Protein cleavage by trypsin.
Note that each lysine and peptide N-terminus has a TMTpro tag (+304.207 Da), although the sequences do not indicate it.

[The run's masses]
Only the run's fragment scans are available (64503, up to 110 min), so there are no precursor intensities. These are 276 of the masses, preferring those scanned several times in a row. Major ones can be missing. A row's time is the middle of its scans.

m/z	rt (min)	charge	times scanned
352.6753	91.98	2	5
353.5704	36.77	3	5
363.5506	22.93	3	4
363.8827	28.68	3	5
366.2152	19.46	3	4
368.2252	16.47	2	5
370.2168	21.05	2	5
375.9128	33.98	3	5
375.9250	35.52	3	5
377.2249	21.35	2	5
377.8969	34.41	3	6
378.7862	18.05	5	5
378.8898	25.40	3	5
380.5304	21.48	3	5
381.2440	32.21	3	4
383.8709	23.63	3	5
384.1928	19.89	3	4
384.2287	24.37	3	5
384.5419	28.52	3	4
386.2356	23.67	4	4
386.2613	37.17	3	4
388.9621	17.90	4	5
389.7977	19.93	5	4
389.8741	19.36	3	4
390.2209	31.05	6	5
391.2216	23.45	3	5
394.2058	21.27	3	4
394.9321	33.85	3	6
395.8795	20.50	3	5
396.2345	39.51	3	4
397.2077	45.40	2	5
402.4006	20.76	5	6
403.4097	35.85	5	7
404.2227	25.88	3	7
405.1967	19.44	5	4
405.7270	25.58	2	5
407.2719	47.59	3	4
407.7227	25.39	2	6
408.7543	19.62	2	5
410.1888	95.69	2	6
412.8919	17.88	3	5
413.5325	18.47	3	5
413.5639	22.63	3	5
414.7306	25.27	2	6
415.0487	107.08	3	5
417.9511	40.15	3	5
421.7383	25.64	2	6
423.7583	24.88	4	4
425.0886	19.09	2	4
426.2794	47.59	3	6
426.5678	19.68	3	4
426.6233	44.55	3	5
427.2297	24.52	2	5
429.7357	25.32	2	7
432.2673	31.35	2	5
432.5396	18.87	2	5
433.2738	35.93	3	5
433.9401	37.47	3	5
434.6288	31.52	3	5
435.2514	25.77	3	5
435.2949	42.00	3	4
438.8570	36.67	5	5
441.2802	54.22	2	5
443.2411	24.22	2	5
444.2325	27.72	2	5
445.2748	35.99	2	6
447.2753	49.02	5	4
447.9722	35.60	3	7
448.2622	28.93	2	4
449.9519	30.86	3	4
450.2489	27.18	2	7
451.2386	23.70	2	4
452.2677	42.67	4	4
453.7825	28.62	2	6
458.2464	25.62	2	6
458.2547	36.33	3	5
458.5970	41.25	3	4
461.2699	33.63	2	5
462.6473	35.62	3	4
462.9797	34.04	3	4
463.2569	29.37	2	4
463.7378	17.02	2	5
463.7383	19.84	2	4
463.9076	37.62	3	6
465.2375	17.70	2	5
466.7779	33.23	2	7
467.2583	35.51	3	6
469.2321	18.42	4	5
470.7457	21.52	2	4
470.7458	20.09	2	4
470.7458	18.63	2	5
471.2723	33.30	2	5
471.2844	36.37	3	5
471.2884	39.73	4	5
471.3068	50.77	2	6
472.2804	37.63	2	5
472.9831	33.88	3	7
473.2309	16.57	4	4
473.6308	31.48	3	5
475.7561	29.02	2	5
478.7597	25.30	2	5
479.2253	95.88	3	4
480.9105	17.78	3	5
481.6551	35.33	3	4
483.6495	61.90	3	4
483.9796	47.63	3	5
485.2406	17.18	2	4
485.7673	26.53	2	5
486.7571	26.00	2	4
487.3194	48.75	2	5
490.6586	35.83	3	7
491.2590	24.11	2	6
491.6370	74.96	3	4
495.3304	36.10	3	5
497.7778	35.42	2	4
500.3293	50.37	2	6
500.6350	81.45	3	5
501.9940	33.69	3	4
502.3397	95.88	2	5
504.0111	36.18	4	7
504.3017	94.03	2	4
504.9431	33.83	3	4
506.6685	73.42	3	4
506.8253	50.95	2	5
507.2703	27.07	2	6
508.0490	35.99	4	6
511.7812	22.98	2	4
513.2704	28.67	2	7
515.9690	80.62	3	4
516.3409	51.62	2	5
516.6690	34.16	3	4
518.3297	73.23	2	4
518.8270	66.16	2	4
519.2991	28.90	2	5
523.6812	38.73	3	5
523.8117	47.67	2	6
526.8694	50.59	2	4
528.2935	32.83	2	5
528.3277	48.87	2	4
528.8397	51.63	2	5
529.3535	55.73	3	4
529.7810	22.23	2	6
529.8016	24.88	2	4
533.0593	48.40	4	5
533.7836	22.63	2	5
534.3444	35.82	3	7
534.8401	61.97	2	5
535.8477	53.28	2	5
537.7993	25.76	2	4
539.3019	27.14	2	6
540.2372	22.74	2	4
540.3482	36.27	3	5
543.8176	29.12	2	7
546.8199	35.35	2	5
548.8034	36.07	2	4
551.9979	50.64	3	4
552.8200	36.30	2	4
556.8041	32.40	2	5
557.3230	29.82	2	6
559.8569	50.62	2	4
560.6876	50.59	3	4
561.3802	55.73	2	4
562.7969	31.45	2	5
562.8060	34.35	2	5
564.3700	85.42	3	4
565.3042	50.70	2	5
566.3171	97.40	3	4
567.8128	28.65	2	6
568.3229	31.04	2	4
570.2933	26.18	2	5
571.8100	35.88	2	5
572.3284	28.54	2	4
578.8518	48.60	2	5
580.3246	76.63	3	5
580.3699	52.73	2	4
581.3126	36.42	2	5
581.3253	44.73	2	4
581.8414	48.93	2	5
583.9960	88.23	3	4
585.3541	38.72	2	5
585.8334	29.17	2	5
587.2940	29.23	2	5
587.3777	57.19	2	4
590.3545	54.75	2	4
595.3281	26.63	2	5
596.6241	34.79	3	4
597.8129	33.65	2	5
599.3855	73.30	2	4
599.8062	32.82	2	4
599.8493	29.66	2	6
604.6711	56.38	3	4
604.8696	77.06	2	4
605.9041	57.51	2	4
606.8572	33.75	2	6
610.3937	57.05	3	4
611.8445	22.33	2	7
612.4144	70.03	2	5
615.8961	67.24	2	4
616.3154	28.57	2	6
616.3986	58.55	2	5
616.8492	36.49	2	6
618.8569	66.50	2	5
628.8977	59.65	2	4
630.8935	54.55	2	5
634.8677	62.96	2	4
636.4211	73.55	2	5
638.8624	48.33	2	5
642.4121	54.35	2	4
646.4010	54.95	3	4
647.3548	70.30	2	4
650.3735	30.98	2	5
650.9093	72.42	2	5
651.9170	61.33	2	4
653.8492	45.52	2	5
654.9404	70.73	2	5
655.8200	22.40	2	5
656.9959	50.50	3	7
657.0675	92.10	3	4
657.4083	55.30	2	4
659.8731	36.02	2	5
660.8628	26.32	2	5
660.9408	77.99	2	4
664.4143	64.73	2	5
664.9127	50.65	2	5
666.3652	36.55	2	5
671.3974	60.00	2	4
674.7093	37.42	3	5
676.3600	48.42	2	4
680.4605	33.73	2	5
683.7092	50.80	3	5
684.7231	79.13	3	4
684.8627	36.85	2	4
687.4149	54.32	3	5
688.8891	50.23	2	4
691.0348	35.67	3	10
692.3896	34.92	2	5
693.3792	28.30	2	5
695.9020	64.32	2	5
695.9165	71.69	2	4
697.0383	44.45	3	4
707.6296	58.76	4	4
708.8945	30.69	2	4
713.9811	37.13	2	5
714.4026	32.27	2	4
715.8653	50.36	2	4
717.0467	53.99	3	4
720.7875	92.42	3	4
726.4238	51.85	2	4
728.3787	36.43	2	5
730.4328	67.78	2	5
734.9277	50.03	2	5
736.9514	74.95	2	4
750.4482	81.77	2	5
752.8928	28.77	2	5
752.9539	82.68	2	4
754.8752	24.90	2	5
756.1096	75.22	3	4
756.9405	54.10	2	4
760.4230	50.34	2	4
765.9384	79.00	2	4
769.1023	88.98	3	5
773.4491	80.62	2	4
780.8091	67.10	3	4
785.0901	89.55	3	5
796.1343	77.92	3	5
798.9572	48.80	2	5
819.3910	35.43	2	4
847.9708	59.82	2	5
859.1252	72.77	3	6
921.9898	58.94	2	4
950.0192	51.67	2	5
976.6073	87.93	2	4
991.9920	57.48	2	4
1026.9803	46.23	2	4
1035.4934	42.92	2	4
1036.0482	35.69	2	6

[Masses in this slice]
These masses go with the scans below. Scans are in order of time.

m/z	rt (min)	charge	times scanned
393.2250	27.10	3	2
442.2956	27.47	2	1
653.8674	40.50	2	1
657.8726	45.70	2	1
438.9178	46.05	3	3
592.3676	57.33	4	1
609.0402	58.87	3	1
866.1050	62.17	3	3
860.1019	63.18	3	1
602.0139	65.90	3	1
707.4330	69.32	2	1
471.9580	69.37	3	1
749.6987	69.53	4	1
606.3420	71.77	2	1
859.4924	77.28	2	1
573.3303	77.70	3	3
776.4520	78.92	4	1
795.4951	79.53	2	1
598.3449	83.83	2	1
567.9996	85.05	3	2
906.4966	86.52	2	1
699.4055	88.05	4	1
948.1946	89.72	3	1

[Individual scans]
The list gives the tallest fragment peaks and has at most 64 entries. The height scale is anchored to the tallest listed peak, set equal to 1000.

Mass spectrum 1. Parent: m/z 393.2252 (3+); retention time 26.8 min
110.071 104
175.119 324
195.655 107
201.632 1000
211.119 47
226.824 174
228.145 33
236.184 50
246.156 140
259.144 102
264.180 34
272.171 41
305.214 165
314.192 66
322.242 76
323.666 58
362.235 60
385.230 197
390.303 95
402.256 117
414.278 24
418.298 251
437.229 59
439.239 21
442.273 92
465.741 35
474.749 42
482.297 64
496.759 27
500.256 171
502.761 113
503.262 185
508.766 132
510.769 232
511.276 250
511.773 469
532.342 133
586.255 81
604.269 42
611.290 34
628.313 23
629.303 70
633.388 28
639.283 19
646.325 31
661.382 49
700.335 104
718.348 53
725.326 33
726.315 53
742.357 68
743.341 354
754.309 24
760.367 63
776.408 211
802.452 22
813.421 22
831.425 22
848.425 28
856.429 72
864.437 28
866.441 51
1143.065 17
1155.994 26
Top hit: INEDARR 98%
Labelled peaks:
- y3²⁺, 201.632
- y6-NH3, 743.341
- y1, 175.119
- b1, 418.298
- b4, 776.408
- y3-NH3, 385.230
- y4-NH3, 500.256
- tag ion, 305.214
- b2, 532.342
- y3, 402.256
- y4²⁺, 259.144
- a1, 390.303
- y5-NH3, 629.303
- y6-H2O, 742.357
- y2-NH3, 314.192
- y6, 760.367
- y5²⁺, 323.666
- b3, 661.382
- internal AR, 228.145
- y5, 646.325
- a3, 633.388
- y5-H2O, 628.313

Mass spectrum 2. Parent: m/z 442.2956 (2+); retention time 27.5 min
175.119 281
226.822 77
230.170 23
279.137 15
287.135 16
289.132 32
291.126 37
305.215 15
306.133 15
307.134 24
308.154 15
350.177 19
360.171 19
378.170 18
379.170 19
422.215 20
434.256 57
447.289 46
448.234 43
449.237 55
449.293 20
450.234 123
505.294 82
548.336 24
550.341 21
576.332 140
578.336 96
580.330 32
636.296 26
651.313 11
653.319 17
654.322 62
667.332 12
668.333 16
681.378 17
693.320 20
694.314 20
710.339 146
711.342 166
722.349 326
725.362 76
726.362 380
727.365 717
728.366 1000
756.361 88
Top hit: no confident match

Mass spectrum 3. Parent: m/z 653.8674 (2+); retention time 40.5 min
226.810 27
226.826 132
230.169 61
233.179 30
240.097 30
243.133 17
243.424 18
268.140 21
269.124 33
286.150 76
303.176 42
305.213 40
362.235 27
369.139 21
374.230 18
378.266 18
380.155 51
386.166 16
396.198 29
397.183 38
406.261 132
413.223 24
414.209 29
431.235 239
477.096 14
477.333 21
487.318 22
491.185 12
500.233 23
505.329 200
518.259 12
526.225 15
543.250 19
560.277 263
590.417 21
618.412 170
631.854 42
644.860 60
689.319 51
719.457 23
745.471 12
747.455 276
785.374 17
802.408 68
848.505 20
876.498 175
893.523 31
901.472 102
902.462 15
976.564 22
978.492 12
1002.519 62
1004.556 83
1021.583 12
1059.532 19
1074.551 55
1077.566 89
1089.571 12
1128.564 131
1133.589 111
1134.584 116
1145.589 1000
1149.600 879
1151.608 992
Top hit: TVLEEQQR 99%
Labelled peaks:
- b4, 747.455
- y4, 560.277
- y3, 431.235
- b2, 505.329
- b5, 876.498
- b3, 618.412
- b1, 406.261
- y7, 901.472
- b6, 1004.556
- y2-NH3, 286.150
- y6, 802.408
- precursor-H2O²⁺, 644.860
- y5, 689.319
- y2, 303.176
- tag ion, 305.213
- y3-NH3, 414.209
- y3-H2O, 413.223
- internal LEEQ, 500.233
- a4, 719.457
- b2-H2O, 487.318
- a6, 976.564
- a2, 477.333
- a3, 590.417
- a5, 848.505
- y4-NH3, 543.250
- a1, 378.266
- y6-NH3, 785.374
- internal EQQ, 386.166

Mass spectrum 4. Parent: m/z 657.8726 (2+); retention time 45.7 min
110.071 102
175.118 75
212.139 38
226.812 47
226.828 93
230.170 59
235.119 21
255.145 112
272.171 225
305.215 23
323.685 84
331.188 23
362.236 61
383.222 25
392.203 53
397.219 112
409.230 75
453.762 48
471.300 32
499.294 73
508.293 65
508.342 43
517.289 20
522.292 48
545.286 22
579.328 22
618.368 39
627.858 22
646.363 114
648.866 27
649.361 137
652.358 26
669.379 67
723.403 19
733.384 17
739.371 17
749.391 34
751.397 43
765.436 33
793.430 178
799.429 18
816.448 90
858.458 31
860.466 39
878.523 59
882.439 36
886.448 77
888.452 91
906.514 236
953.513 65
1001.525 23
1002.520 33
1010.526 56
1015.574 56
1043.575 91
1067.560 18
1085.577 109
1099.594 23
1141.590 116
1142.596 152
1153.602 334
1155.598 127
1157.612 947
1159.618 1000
Top hit: GHFFLHPR 99%
Labelled peaks:
- b5, 906.514
- y2, 272.171
- b4, 793.430
- precursor-NH3²⁺, 649.361
- b3, 646.363
- y2-NH3, 255.145
- b4²⁺, 397.219
- imm H, 110.071
- b6, 1043.575
- y6, 816.448
- y1, 175.118
- y3, 409.230
- b2, 499.294
- y5, 669.379
- y7, 953.513
- b1, 362.236
- a5, 878.523
- a6, 1015.574
- y3-NH3, 392.203
- b5²⁺, 453.762
- b6²⁺, 522.292
- a3, 618.368
- a4, 765.436
- a2, 471.300
- precursor-H2O²⁺, 648.866
- y5-NH3, 652.358
- tag ion, 305.215
- internal HFFL, 545.286
- y6-NH3, 799.429

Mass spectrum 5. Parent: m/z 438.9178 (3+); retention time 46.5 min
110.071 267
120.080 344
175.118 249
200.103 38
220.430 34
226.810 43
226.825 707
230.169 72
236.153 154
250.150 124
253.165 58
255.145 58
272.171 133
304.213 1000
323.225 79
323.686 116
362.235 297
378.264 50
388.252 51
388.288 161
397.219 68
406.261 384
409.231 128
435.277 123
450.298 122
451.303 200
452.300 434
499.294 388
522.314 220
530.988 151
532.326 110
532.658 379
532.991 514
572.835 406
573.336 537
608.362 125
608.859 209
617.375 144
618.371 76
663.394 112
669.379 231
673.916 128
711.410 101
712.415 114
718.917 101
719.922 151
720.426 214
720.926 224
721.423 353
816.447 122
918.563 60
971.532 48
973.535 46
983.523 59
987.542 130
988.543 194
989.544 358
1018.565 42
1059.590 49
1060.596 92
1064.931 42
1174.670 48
The same neutral mass as scan 4, in a different charge state. Recurring here: that scan's b1, b2, b4²⁺, y1, y2, y3, y5 and y6.
Top hit: GHFFLHPR 99%
Labelled peaks:
- b2, 499.294
- imm F, 120.080
- b1, 362.235
- imm H, 110.071
- y1, 175.118
- y5, 669.379
- y4, 522.314
- y2, 272.171
- y3, 409.231
- b2²⁺, 250.150
- y6, 816.447
- b3²⁺, 323.686
- a3, 618.371
- b4²⁺, 397.219
- y2-NH3, 255.145

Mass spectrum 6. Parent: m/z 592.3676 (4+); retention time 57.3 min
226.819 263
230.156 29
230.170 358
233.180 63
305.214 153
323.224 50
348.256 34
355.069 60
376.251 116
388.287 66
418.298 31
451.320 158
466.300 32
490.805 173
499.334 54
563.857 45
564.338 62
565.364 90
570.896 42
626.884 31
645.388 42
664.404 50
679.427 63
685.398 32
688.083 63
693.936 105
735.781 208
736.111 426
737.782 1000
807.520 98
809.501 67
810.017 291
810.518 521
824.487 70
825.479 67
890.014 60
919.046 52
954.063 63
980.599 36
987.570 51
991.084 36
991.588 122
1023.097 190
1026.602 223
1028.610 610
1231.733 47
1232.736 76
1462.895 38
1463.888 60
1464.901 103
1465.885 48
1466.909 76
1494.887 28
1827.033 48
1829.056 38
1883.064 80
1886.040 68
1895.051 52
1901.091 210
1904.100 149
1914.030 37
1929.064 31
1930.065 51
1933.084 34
Top hit: AGKDFLEKNK 90%
Labelled peaks:
- b4²⁺, 490.805
- y1, 451.320
- tag ion, 305.214
- b1, 376.251
- y6²⁺, 693.936
- y2, 565.364
- b5²⁺, 564.338
- y3²⁺, 499.334
- y9³⁺, 664.404
- y4²⁺, 563.857
- b4, 980.599
- a1, 348.256
- b7²⁺, 685.398

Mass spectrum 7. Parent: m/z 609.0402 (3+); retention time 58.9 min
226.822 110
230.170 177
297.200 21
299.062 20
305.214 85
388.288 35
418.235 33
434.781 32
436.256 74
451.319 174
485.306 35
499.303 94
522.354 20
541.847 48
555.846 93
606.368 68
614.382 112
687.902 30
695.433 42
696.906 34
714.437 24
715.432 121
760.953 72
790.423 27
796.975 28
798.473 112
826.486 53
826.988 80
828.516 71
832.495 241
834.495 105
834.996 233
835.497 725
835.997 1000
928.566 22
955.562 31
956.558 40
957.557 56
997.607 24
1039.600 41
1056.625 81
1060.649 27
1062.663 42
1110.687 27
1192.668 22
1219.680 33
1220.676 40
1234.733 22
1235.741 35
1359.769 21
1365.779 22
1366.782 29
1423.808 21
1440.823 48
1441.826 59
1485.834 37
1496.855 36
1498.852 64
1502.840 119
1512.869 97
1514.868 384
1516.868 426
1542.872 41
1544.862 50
Top hit: MKELTYK 99%
Labelled peaks:
- y1, 451.319
- y3, 715.432
- y2, 614.382
- b3²⁺, 499.303
- b4²⁺, 555.846
- tag ion, 305.214
- b1, 436.256
- y4, 828.516
- b5²⁺, 606.368
- y5, 957.557
- y6²⁺, 695.433
- b2²⁺, 434.781
- b6²⁺, 687.902
- b4, 1110.687
- b3, 997.607

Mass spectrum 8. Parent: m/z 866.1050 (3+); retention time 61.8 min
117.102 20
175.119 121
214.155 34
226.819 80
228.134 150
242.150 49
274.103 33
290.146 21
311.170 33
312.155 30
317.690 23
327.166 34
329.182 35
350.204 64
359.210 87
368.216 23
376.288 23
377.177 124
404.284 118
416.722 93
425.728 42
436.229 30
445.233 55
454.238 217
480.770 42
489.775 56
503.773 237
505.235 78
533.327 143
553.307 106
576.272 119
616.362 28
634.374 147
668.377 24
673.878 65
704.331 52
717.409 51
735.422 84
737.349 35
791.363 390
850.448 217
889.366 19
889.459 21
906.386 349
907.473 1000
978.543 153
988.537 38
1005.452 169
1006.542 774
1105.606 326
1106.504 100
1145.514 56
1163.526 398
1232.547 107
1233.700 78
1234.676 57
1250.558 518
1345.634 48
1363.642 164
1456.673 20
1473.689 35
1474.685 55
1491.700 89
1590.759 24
Top hit: VETTDGVVQLSGTVDSQAQSDR 99%
Labelled peaks:
- b6, 907.473
- b7, 1006.542
- y12, 1250.558
- y11, 1163.526
- y7, 791.363
- y8, 906.386
- b8, 1105.606
- b5, 850.448
- y9, 1005.452
- y13, 1363.642
- a7, 978.543
- internal VQ, 228.134
- b3, 634.374
- b2, 533.327
- y3, 377.177
- y1, 175.119
- y5, 576.272
- b1, 404.284
- y12-H2O, 1232.547
- y10, 1106.504
- y14, 1491.700
- b4, 735.422
- y4, 505.235
- y11-H2O, 1145.514
- y14-NH3, 1474.685
- y6, 704.331
- b4-H2O, 717.409
- internal QL, 242.150
- y13-H2O, 1345.634
- b7-H2O, 988.537
- y14-H2O, 1473.689
- internal QLS, 329.182
- y14-H2O²⁺, 737.349
- internal QL-CO, 214.155
- internal TDG, 274.103
- internal QLS-H2O, 311.170
- b3-H2O, 616.362
- y15, 1590.759
- a1, 376.288
- b6-H2O, 889.459
- y2, 290.146
- y8-NH3, 889.366

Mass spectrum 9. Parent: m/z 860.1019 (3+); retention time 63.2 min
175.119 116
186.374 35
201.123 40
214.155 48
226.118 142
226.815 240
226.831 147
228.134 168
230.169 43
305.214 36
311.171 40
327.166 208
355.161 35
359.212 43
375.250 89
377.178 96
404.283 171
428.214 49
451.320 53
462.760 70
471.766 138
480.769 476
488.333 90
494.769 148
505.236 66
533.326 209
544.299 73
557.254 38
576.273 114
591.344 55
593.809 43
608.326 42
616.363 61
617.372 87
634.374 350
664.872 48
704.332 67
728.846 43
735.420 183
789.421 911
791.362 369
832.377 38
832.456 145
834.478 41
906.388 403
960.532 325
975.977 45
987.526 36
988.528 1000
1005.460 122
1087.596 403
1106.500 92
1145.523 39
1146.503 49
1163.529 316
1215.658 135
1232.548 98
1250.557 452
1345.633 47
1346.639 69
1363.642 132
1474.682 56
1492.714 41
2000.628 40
Compared with scan 8, the neutral mass is about 18.01 Da lighter. Recurring here: scan 8's y6, y7, y8, y9, y10, y11, y12 and y13. Moved by the same mass: that scan's b7 to 988.528, b8 to 1087.596.
Top hit: VETTD[-18.0106]GVVQLSGTVDSQAQSDR 80%
Labelled peaks:
- b7, 988.528
- y12, 1250.557
- y8, 906.388
- b8, 1087.596
- y7, 791.362
- b3, 634.374
- a7, 960.532
- y11, 1163.529
- b2, 533.326
- b4, 735.420
- b1, 404.283
- internal VQ, 228.134
- b9, 1215.658
- y13, 1363.642
- y9, 1005.460
- y1, 175.119
- y5, 576.273
- y12-H2O, 1232.548
- y3, 377.178
- y10, 1106.500
- y13-H2O 13C, 1346.639
- y6, 704.332
- y4, 505.236
- b3-H2O, 616.363
- y14-NH3, 1474.682
- y11-NH3, 1146.503
- y13-H2O, 1345.633
- internal LS, 201.123
- y11-H2O, 1145.523
- tag ion, 305.214
- internal TD[-18.0106]GV, 355.161

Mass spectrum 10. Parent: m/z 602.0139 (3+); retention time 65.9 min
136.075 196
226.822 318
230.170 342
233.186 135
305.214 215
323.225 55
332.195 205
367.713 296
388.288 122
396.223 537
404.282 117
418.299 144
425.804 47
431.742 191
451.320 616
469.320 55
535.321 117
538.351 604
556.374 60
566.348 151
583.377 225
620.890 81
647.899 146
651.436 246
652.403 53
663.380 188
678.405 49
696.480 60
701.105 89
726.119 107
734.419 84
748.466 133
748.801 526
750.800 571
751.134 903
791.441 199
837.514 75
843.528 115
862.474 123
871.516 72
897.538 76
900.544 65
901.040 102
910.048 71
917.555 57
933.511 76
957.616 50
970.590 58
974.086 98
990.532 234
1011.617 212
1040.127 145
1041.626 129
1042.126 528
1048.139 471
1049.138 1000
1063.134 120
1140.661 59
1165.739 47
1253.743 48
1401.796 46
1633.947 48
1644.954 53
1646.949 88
Top hit: VMQAGAAGYLSK 99%
Labelled peaks:
- y1, 451.320
- y2, 538.351
- y3, 651.436
- b8, 990.532
- tag ion, 305.214
- b5, 791.441
- imm Y, 136.075
- b3, 663.380
- b6, 862.474
- b1, 404.282
- b2, 535.321
- b4, 734.419
- b7, 933.511
- y5, 871.516

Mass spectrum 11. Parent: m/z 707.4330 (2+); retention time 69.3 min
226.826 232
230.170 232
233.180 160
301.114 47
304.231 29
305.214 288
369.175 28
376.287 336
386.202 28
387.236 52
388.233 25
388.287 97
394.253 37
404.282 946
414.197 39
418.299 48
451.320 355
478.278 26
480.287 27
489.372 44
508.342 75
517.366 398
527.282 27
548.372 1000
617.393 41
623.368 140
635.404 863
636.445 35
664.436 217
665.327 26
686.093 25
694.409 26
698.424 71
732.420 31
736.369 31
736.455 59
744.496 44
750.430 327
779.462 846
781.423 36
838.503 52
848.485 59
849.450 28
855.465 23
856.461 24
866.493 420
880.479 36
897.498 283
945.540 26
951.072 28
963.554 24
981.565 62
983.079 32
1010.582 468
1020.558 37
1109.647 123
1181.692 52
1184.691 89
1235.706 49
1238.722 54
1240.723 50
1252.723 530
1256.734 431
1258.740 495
Top hit: VLFDSPK 99%
Labelled peaks:
- y2, 548.372
- b1, 404.282
- y3, 635.404
- b4, 779.462
- y6, 1010.582
- b5, 866.493
- b2, 517.366
- y1, 451.320
- a1, 376.287
- y4, 750.430
- tag ion, 305.214
- y5, 897.498
- b3, 664.436
- precursor-H2O²⁺, 698.424
- b5-H2O, 848.485
- a5, 838.503
- a2, 489.372
- y3-H2O, 617.393
- y5-NH3, 880.479
- a3, 636.445
- y4-H2O, 732.420
- b6-H2O, 945.540
- b6, 963.554

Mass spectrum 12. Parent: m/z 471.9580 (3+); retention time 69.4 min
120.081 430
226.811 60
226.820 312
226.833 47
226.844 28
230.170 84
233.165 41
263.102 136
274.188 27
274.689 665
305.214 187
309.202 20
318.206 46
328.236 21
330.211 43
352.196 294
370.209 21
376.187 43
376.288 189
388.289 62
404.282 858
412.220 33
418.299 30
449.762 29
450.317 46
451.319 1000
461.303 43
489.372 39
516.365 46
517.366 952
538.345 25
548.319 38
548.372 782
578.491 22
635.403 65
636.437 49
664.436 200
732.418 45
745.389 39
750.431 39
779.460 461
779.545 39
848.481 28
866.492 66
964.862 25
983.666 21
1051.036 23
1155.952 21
Same neutral mass as scan 11, in a different charge state and at about the same time. Recurring here: scan 11's b2, b3, b4, b5, y1, y2, y3 and y4.
Top hit: VLFDSPK 99%
Labelled peaks:
- y1, 451.319
- b2, 517.366
- b1, 404.282
- y2, 548.372
- y2²⁺, 274.689
- b4, 779.460
- imm F, 120.081
- b3, 664.436
- a1, 376.288
- tag ion, 305.214
- internal FD, 263.102
- b5, 866.492
- y3, 635.403
- a3, 636.437
- y3²⁺, 318.206
- y4-H2O, 732.418
- internal LFD, 376.187
- a2, 489.372
- y4, 750.431
- b5-H2O, 848.481
- y3-H2O²⁺, 309.202

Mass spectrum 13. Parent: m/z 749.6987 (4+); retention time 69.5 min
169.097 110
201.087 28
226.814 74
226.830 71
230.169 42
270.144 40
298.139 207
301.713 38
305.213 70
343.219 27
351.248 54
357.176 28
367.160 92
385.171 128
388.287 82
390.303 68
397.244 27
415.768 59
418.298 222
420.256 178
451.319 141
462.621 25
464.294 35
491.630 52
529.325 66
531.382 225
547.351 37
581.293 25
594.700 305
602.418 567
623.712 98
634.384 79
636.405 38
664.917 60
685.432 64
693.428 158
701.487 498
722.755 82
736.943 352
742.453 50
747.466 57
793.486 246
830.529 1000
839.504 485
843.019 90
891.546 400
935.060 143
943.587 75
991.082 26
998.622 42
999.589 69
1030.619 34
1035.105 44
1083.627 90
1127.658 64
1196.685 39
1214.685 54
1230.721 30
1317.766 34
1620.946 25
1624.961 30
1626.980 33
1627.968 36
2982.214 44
Top hit: IIAVEPAESPVLSGGKPGPHK 99%
Labelled peaks:
- b5, 830.529
- b3, 602.418
- b4, 701.487
- y5, 839.504
- y12²⁺, 891.546
- y9²⁺, 736.943
- y12³⁺, 594.700
- y10²⁺, 793.486
- b2, 531.382
- b1, 418.298
- internal EPA, 298.139
- y5²⁺, 420.256
- y8²⁺, 693.428
- y13²⁺, 935.060
- y1, 451.319
- internal PAES, 385.171
- internal PA, 169.097
- y13³⁺, 623.712
- y11²⁺, 843.019
- y16²⁺, 1083.627
- y16³⁺, 722.755
- internal SGGK, 634.384
- tag ion, 305.213
- y14²⁺, 999.589
- a1, 390.303
- y10³⁺, 529.325
- b8, 1127.658
- y3, 685.432
- y7²⁺, 664.917
- b9, 1214.685
- y9³⁺, 491.630
- y4, 742.453
- y15²⁺, 1035.105
- b7, 998.622
- b9-H2O, 1196.685
- y6²⁺, 636.405
- internal GGK, 547.351
- internal AE, 201.087
- internal SPVL, 397.244
- y3²⁺, 343.219
- y8³⁺, 462.621
- internal PAESPV, 581.293

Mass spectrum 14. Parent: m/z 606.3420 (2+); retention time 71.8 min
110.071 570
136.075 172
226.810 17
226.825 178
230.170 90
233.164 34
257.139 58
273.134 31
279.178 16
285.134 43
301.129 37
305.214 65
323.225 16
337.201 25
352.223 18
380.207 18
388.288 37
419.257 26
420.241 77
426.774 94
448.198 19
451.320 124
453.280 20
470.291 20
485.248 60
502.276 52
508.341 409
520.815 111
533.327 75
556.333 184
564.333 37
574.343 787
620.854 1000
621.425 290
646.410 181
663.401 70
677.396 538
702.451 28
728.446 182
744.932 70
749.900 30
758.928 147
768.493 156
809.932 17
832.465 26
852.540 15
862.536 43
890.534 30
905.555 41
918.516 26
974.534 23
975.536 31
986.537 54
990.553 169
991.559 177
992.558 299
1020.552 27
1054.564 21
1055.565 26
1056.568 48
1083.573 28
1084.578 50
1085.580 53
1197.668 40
Top hit: DLLPFM[+15.9949]R 90%
Labelled peaks:
- precursor-CH4SO²⁺, 574.343
- y6-CH4SO, 728.446
- b3, 646.410
- b1, 420.241
- b2, 533.327
- tag ion, 305.214
- y4-CH4SO, 502.276
- a5, 862.536
- b5, 890.534

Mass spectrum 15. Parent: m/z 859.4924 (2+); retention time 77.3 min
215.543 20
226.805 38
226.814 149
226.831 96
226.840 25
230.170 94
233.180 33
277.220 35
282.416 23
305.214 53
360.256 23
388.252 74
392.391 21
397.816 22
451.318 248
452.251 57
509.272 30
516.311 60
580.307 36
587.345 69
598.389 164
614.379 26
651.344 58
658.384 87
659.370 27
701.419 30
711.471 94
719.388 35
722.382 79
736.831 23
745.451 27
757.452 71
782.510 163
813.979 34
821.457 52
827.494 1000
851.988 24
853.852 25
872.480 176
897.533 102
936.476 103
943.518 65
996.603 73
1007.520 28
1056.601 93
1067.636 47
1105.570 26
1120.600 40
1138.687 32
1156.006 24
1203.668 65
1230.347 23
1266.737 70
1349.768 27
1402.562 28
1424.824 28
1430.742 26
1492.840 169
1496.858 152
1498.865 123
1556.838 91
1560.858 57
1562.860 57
Top hit: M[+15.9949]GAAAVDALFK 99%
Labelled peaks:
- precursor-CH4SO²⁺, 827.494
- y1, 451.318
- b7-CH4SO, 872.480
- y2, 598.389
- y4, 782.510
- b7, 936.476
- y5, 897.533
- y3, 711.471
- b9-CH4SO, 1056.601
- b5-CH4SO, 658.384
- b5, 722.382
- y6, 996.603
- b6-CH4SO, 757.452
- y10, 1266.737
- b4-CH4SO, 587.345
- b8-CH4SO, 943.518
- b10-CH4SO, 1203.668
- b3-CH4SO, 516.311
- b4, 651.344
- b1, 452.251
- tag ion, 305.214
- b6, 821.457
- y7, 1067.636
- b9, 1120.600
- b3, 580.307
- y8, 1138.687
- b2, 509.272
- b8, 1007.520

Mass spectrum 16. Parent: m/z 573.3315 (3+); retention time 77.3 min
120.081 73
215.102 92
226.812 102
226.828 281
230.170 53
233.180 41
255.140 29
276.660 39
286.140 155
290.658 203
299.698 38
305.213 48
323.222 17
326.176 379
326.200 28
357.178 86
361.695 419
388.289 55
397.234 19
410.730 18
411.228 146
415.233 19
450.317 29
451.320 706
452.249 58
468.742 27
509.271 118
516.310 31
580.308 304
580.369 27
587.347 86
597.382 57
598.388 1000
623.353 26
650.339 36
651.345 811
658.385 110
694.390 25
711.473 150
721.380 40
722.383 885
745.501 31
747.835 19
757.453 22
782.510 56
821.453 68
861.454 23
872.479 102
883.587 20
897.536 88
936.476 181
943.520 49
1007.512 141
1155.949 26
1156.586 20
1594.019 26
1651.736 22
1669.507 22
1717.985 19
The same neutral mass as scan 15, at another charge and at about the same time. Shared peaks include that scan's b6, b7, b8, y1, y2, y3, y4 and y5.
Top hit: M[+15.9949]GAAAVDALFK 99%
Labelled peaks:
- y2, 598.388
- b5, 722.383
- b4, 651.345
- y1, 451.320
- b3, 580.308
- b7, 936.476
- internal AVD, 286.140
- y3, 711.473
- b8, 1007.512
- b2, 509.271
- b5-CH4SO, 658.385
- b7-CH4SO, 872.479
- internal VD, 215.102
- y5, 897.536
- b4-CH4SO, 587.347
- internal AAVD, 357.178
- imm F, 120.081
- b6, 821.453
- b1, 452.249
- y4, 782.510
- b8-CH4SO, 943.520
- tag ion, 305.213
- y2²⁺, 299.698
- b3-CH4SO, 516.310
- a4, 623.353
- a5, 694.390
- b6-CH4SO, 757.453
- precursor, 1717.985

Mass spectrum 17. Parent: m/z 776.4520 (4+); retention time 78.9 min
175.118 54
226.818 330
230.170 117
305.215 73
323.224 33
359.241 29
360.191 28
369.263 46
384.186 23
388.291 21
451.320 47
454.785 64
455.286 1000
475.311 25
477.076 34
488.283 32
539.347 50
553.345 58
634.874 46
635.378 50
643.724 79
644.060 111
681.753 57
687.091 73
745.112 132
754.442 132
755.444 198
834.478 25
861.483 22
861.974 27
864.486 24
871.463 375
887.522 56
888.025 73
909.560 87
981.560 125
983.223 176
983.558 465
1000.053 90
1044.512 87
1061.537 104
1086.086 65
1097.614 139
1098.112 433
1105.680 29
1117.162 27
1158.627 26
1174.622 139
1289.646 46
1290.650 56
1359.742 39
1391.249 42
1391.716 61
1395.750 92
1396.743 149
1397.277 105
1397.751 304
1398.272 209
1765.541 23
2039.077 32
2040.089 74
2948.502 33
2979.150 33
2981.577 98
Top hit: KGDPVYLKDIW[+3.9949]PSAQEIAR 90%
Labelled peaks:
- b3²⁺, 455.286
- y8, 871.463
- y10, 1174.622
- y16²⁺, 1097.614
- b9³⁺ 13C, 644.060
- y9, 1061.537
- y9-NH3, 1044.512
- b3, 909.560
- b9³⁺, 643.724
- tag ion, 305.215
- b5²⁺, 553.345
- y11 13C, 1290.650
- y1, 175.118
- b6²⁺ 13C, 635.378
- y11, 1289.646
- b1²⁺, 369.263
- b6²⁺, 634.874
- y4, 488.283
- b5, 1105.680
- y3, 359.241
- internal PVY, 360.191
- internal PSAQ, 384.186
- y12²⁺, 861.483

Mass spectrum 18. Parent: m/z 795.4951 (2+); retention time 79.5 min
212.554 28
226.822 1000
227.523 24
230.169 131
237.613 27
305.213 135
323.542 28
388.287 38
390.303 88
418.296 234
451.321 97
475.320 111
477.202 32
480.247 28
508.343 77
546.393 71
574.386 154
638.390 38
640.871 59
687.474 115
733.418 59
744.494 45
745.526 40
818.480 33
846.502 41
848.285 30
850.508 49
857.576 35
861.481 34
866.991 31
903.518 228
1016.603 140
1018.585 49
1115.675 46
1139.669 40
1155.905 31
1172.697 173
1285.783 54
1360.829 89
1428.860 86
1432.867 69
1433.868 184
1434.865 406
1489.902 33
Top hit: IGVLGLN[-17.0265]GAGK 70%
Labelled peaks:
- b1, 418.296
- y7, 903.518
- y10, 1172.697
- b3, 574.386
- y8, 1016.603
- tag ion, 305.213
- b4, 687.474
- b2, 475.320
- y1, 451.321
- a1, 390.303
- y2, 508.343
- a3, 546.393
- y5, 733.418
- y9, 1115.675
- b5, 744.494
- y6, 846.502
- b10, 1139.669
- b6, 857.576

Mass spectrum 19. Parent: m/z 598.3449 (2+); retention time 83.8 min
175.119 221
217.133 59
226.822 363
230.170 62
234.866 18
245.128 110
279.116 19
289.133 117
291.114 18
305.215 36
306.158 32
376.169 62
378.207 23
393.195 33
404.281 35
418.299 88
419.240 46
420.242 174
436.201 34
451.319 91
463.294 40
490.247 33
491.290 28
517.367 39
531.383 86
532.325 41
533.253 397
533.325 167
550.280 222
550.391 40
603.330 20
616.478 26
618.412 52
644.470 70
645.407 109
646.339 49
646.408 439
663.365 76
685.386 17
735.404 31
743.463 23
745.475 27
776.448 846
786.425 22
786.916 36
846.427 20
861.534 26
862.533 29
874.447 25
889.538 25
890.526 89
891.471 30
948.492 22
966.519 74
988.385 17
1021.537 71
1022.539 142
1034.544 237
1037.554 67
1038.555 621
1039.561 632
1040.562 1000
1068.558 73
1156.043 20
Compared with scan 14, this peptide measures about 15.99 Da lighter. Recurring here: that scan's b1, b2, b3 and b5.
Top hit: DLLPFMR 99%
Labelled peaks:
- y6, 776.448
- b3, 646.408
- y4-NH3, 533.253
- y4, 550.280
- y1, 175.119
- b1, 420.242
- b2, 533.325
- y2-NH3, 289.133
- b5, 890.526
- y5, 663.365
- internal PFM, 376.169
- a3, 618.412
- y5-NH3, 646.339
- tag ion, 305.215
- y3-NH3, 436.201
- y2, 306.158
- a5, 862.533
- b4, 743.463

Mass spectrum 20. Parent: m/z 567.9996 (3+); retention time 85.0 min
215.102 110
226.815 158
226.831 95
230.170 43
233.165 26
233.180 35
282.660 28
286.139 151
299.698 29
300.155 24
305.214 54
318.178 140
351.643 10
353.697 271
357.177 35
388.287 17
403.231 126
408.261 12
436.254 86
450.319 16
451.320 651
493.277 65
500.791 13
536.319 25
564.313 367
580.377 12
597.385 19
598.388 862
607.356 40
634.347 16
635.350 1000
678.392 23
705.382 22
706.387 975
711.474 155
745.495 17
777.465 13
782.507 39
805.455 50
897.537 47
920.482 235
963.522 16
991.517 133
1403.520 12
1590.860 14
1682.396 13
Compared with scan 15, the neutral mass is about 15.99 Da lighter. Shared peaks include scan 15's y1, y2, y3, y4 and y5. Moved by the same mass: scan 15's b1 to 436.254, b2 to 493.277, b3 to 564.313, b4 to 635.350, b5 to 706.387.
Top hit: MGAAAVDALFK 99%
Labelled peaks:
- b4, 635.350
- b5, 706.387
- y2, 598.388
- y1, 451.320
- b3, 564.313
- b7, 920.482
- y3, 711.474
- internal AVD, 286.139
- b8, 991.517
- internal VD, 215.102
- b1, 436.254
- b2, 493.277
- tag ion, 305.214
- b6, 805.455
- y5, 897.537
- a4, 607.356
- y4, 782.507
- internal AAVD, 357.177
- y2²⁺, 299.698
- a3, 536.319
- internal DAL, 300.155
- a5, 678.392
- a8, 963.522
- a6, 777.465
- a1, 408.261
- y2-H2O, 580.377

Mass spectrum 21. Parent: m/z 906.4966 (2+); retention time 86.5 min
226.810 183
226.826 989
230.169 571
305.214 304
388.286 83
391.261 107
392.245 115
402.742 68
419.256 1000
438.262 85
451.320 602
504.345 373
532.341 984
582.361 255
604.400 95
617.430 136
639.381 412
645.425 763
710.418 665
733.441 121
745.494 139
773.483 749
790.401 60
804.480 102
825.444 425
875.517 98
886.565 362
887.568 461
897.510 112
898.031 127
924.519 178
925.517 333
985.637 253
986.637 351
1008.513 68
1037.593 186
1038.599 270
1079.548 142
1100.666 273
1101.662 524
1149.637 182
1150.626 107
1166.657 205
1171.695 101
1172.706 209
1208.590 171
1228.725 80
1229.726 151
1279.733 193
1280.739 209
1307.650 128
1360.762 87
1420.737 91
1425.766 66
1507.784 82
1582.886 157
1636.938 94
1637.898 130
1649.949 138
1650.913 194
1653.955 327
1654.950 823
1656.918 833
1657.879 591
Top hit: SLVEAAFSQLSAER 90%
Labelled peaks:
- tag ion, 305.214
- y11, 1208.590
- y10, 1079.548
- y12, 1307.650
- b4, 733.441
- b1, 392.245
- b5, 804.480
- b6, 875.517
- b3, 604.400
- y13, 1420.737
- y9, 1008.513
- y7, 790.401

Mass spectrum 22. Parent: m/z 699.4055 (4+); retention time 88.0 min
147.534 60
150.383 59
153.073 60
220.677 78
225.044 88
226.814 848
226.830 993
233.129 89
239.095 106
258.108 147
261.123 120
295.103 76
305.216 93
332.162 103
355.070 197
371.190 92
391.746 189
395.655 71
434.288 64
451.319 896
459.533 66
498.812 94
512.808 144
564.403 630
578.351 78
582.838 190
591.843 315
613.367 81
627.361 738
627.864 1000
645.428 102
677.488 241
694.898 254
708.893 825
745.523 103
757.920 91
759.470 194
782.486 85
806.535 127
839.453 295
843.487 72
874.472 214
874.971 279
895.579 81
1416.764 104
Top hit: LGVAHIETGAYPYALQELLK 99%
Labelled peaks:
- b10²⁺ 13C, 627.864
- y1, 451.319
- b11²⁺, 708.893
- b10²⁺, 627.361
- y2, 564.403
- b9²⁺, 591.843
- b14²⁺ 13C, 874.971
- precursor-H2O⁴⁺, 694.898
- y3, 677.488
- b14²⁺, 874.472
- b9-H2O²⁺, 582.838
- b5²⁺, 391.746
- internal QE, 258.108
- b7²⁺, 512.808
- y4, 806.535
- internal YP, 261.123
- internal AYP, 332.162
- b4, 645.428
- tag ion, 305.216
- internal LQE, 371.190
- internal YP-CO, 233.129
- b5, 782.486
- y1-NH3, 434.288

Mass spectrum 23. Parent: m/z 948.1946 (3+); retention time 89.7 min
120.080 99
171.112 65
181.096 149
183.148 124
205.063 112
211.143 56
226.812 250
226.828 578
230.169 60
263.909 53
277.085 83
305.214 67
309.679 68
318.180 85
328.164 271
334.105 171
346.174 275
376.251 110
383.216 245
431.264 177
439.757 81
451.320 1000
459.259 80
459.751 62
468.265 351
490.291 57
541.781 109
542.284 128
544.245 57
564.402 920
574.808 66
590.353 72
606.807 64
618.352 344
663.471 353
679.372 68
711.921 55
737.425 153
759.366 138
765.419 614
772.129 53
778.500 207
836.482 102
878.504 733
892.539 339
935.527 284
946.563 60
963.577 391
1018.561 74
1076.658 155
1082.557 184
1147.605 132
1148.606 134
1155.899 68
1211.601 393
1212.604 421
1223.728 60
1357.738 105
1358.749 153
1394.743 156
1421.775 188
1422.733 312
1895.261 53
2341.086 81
Top hit: ANQFLGM[+15.9949]EPLPTFIANDVIK 99%
Labelled peaks:
- y1, 451.320
- y2, 564.402
- b5, 878.504
- b4, 765.419
- b8 13C, 1212.604
- b8, 1211.601
- y6, 963.577
- y3, 663.471
- b3, 618.352
- y5, 892.539
- b6, 935.527
- internal PTF, 346.174
- internal PTF-H2O, 328.164
- y4, 778.500
- precursor²⁺, 1421.775
- b7, 1082.557
- internal GM[+15.9949]E, 334.105
- y7, 1076.658
- b10-CH4SO 13C, 1358.749
- a4, 737.425
- b8-CH4SO 13C, 1148.606
- b8-CH4SO, 1147.605
- internal PL-CO, 183.148
- internal GM[+15.9949], 205.063
- b1, 376.251
- b10-CH4SO, 1357.738
- imm F, 120.080
- internal FLG, 318.180
- internal M[+15.9949]E, 277.085
- internal LPTF, 459.259
- b7-CH4SO, 1018.561
- a3, 590.353
- tag ion, 305.214
- internal LG, 171.112
- y8, 1223.728
- b2, 490.291
- internal PL, 211.143

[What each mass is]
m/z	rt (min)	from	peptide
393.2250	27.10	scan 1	INEDARR
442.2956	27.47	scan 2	unknown
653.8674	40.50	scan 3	TVLEEQQR
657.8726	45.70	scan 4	GHFFLHPR
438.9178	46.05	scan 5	GHFFLHPR
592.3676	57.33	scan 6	AGKDFLEKNK
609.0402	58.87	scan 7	MKELTYK
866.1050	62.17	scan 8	VETTDGVVQLSGTVDSQAQSDR
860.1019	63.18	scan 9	VETTD[-18.0106]GVVQLSGTVDSQAQSDR (uncertain)
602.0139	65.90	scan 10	VMQAGAAGYLSK
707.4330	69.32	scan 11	VLFDSPK
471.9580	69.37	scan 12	VLFDSPK
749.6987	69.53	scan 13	IIAVEPAESPVLSGGKPGPHK
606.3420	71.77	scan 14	DLLPFM[+15.9949]R
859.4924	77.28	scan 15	M[+15.9949]GAAAVDALFK
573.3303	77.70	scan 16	M[+15.9949]GAAAVDALFK
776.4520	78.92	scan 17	KGDPVYLKDIW[+3.9949]PSAQEIAR
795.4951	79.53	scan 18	IGVLGLN[-17.0265]GAGK (uncertain)
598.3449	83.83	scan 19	DLLPFMR
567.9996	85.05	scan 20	MGAAAVDALFK
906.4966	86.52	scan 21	SLVEAAFSQLSAER
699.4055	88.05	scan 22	LGVAHIETGAYPYALQELLK
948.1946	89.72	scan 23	ANQFLGM[+15.9949]EPLPTFIANDVIK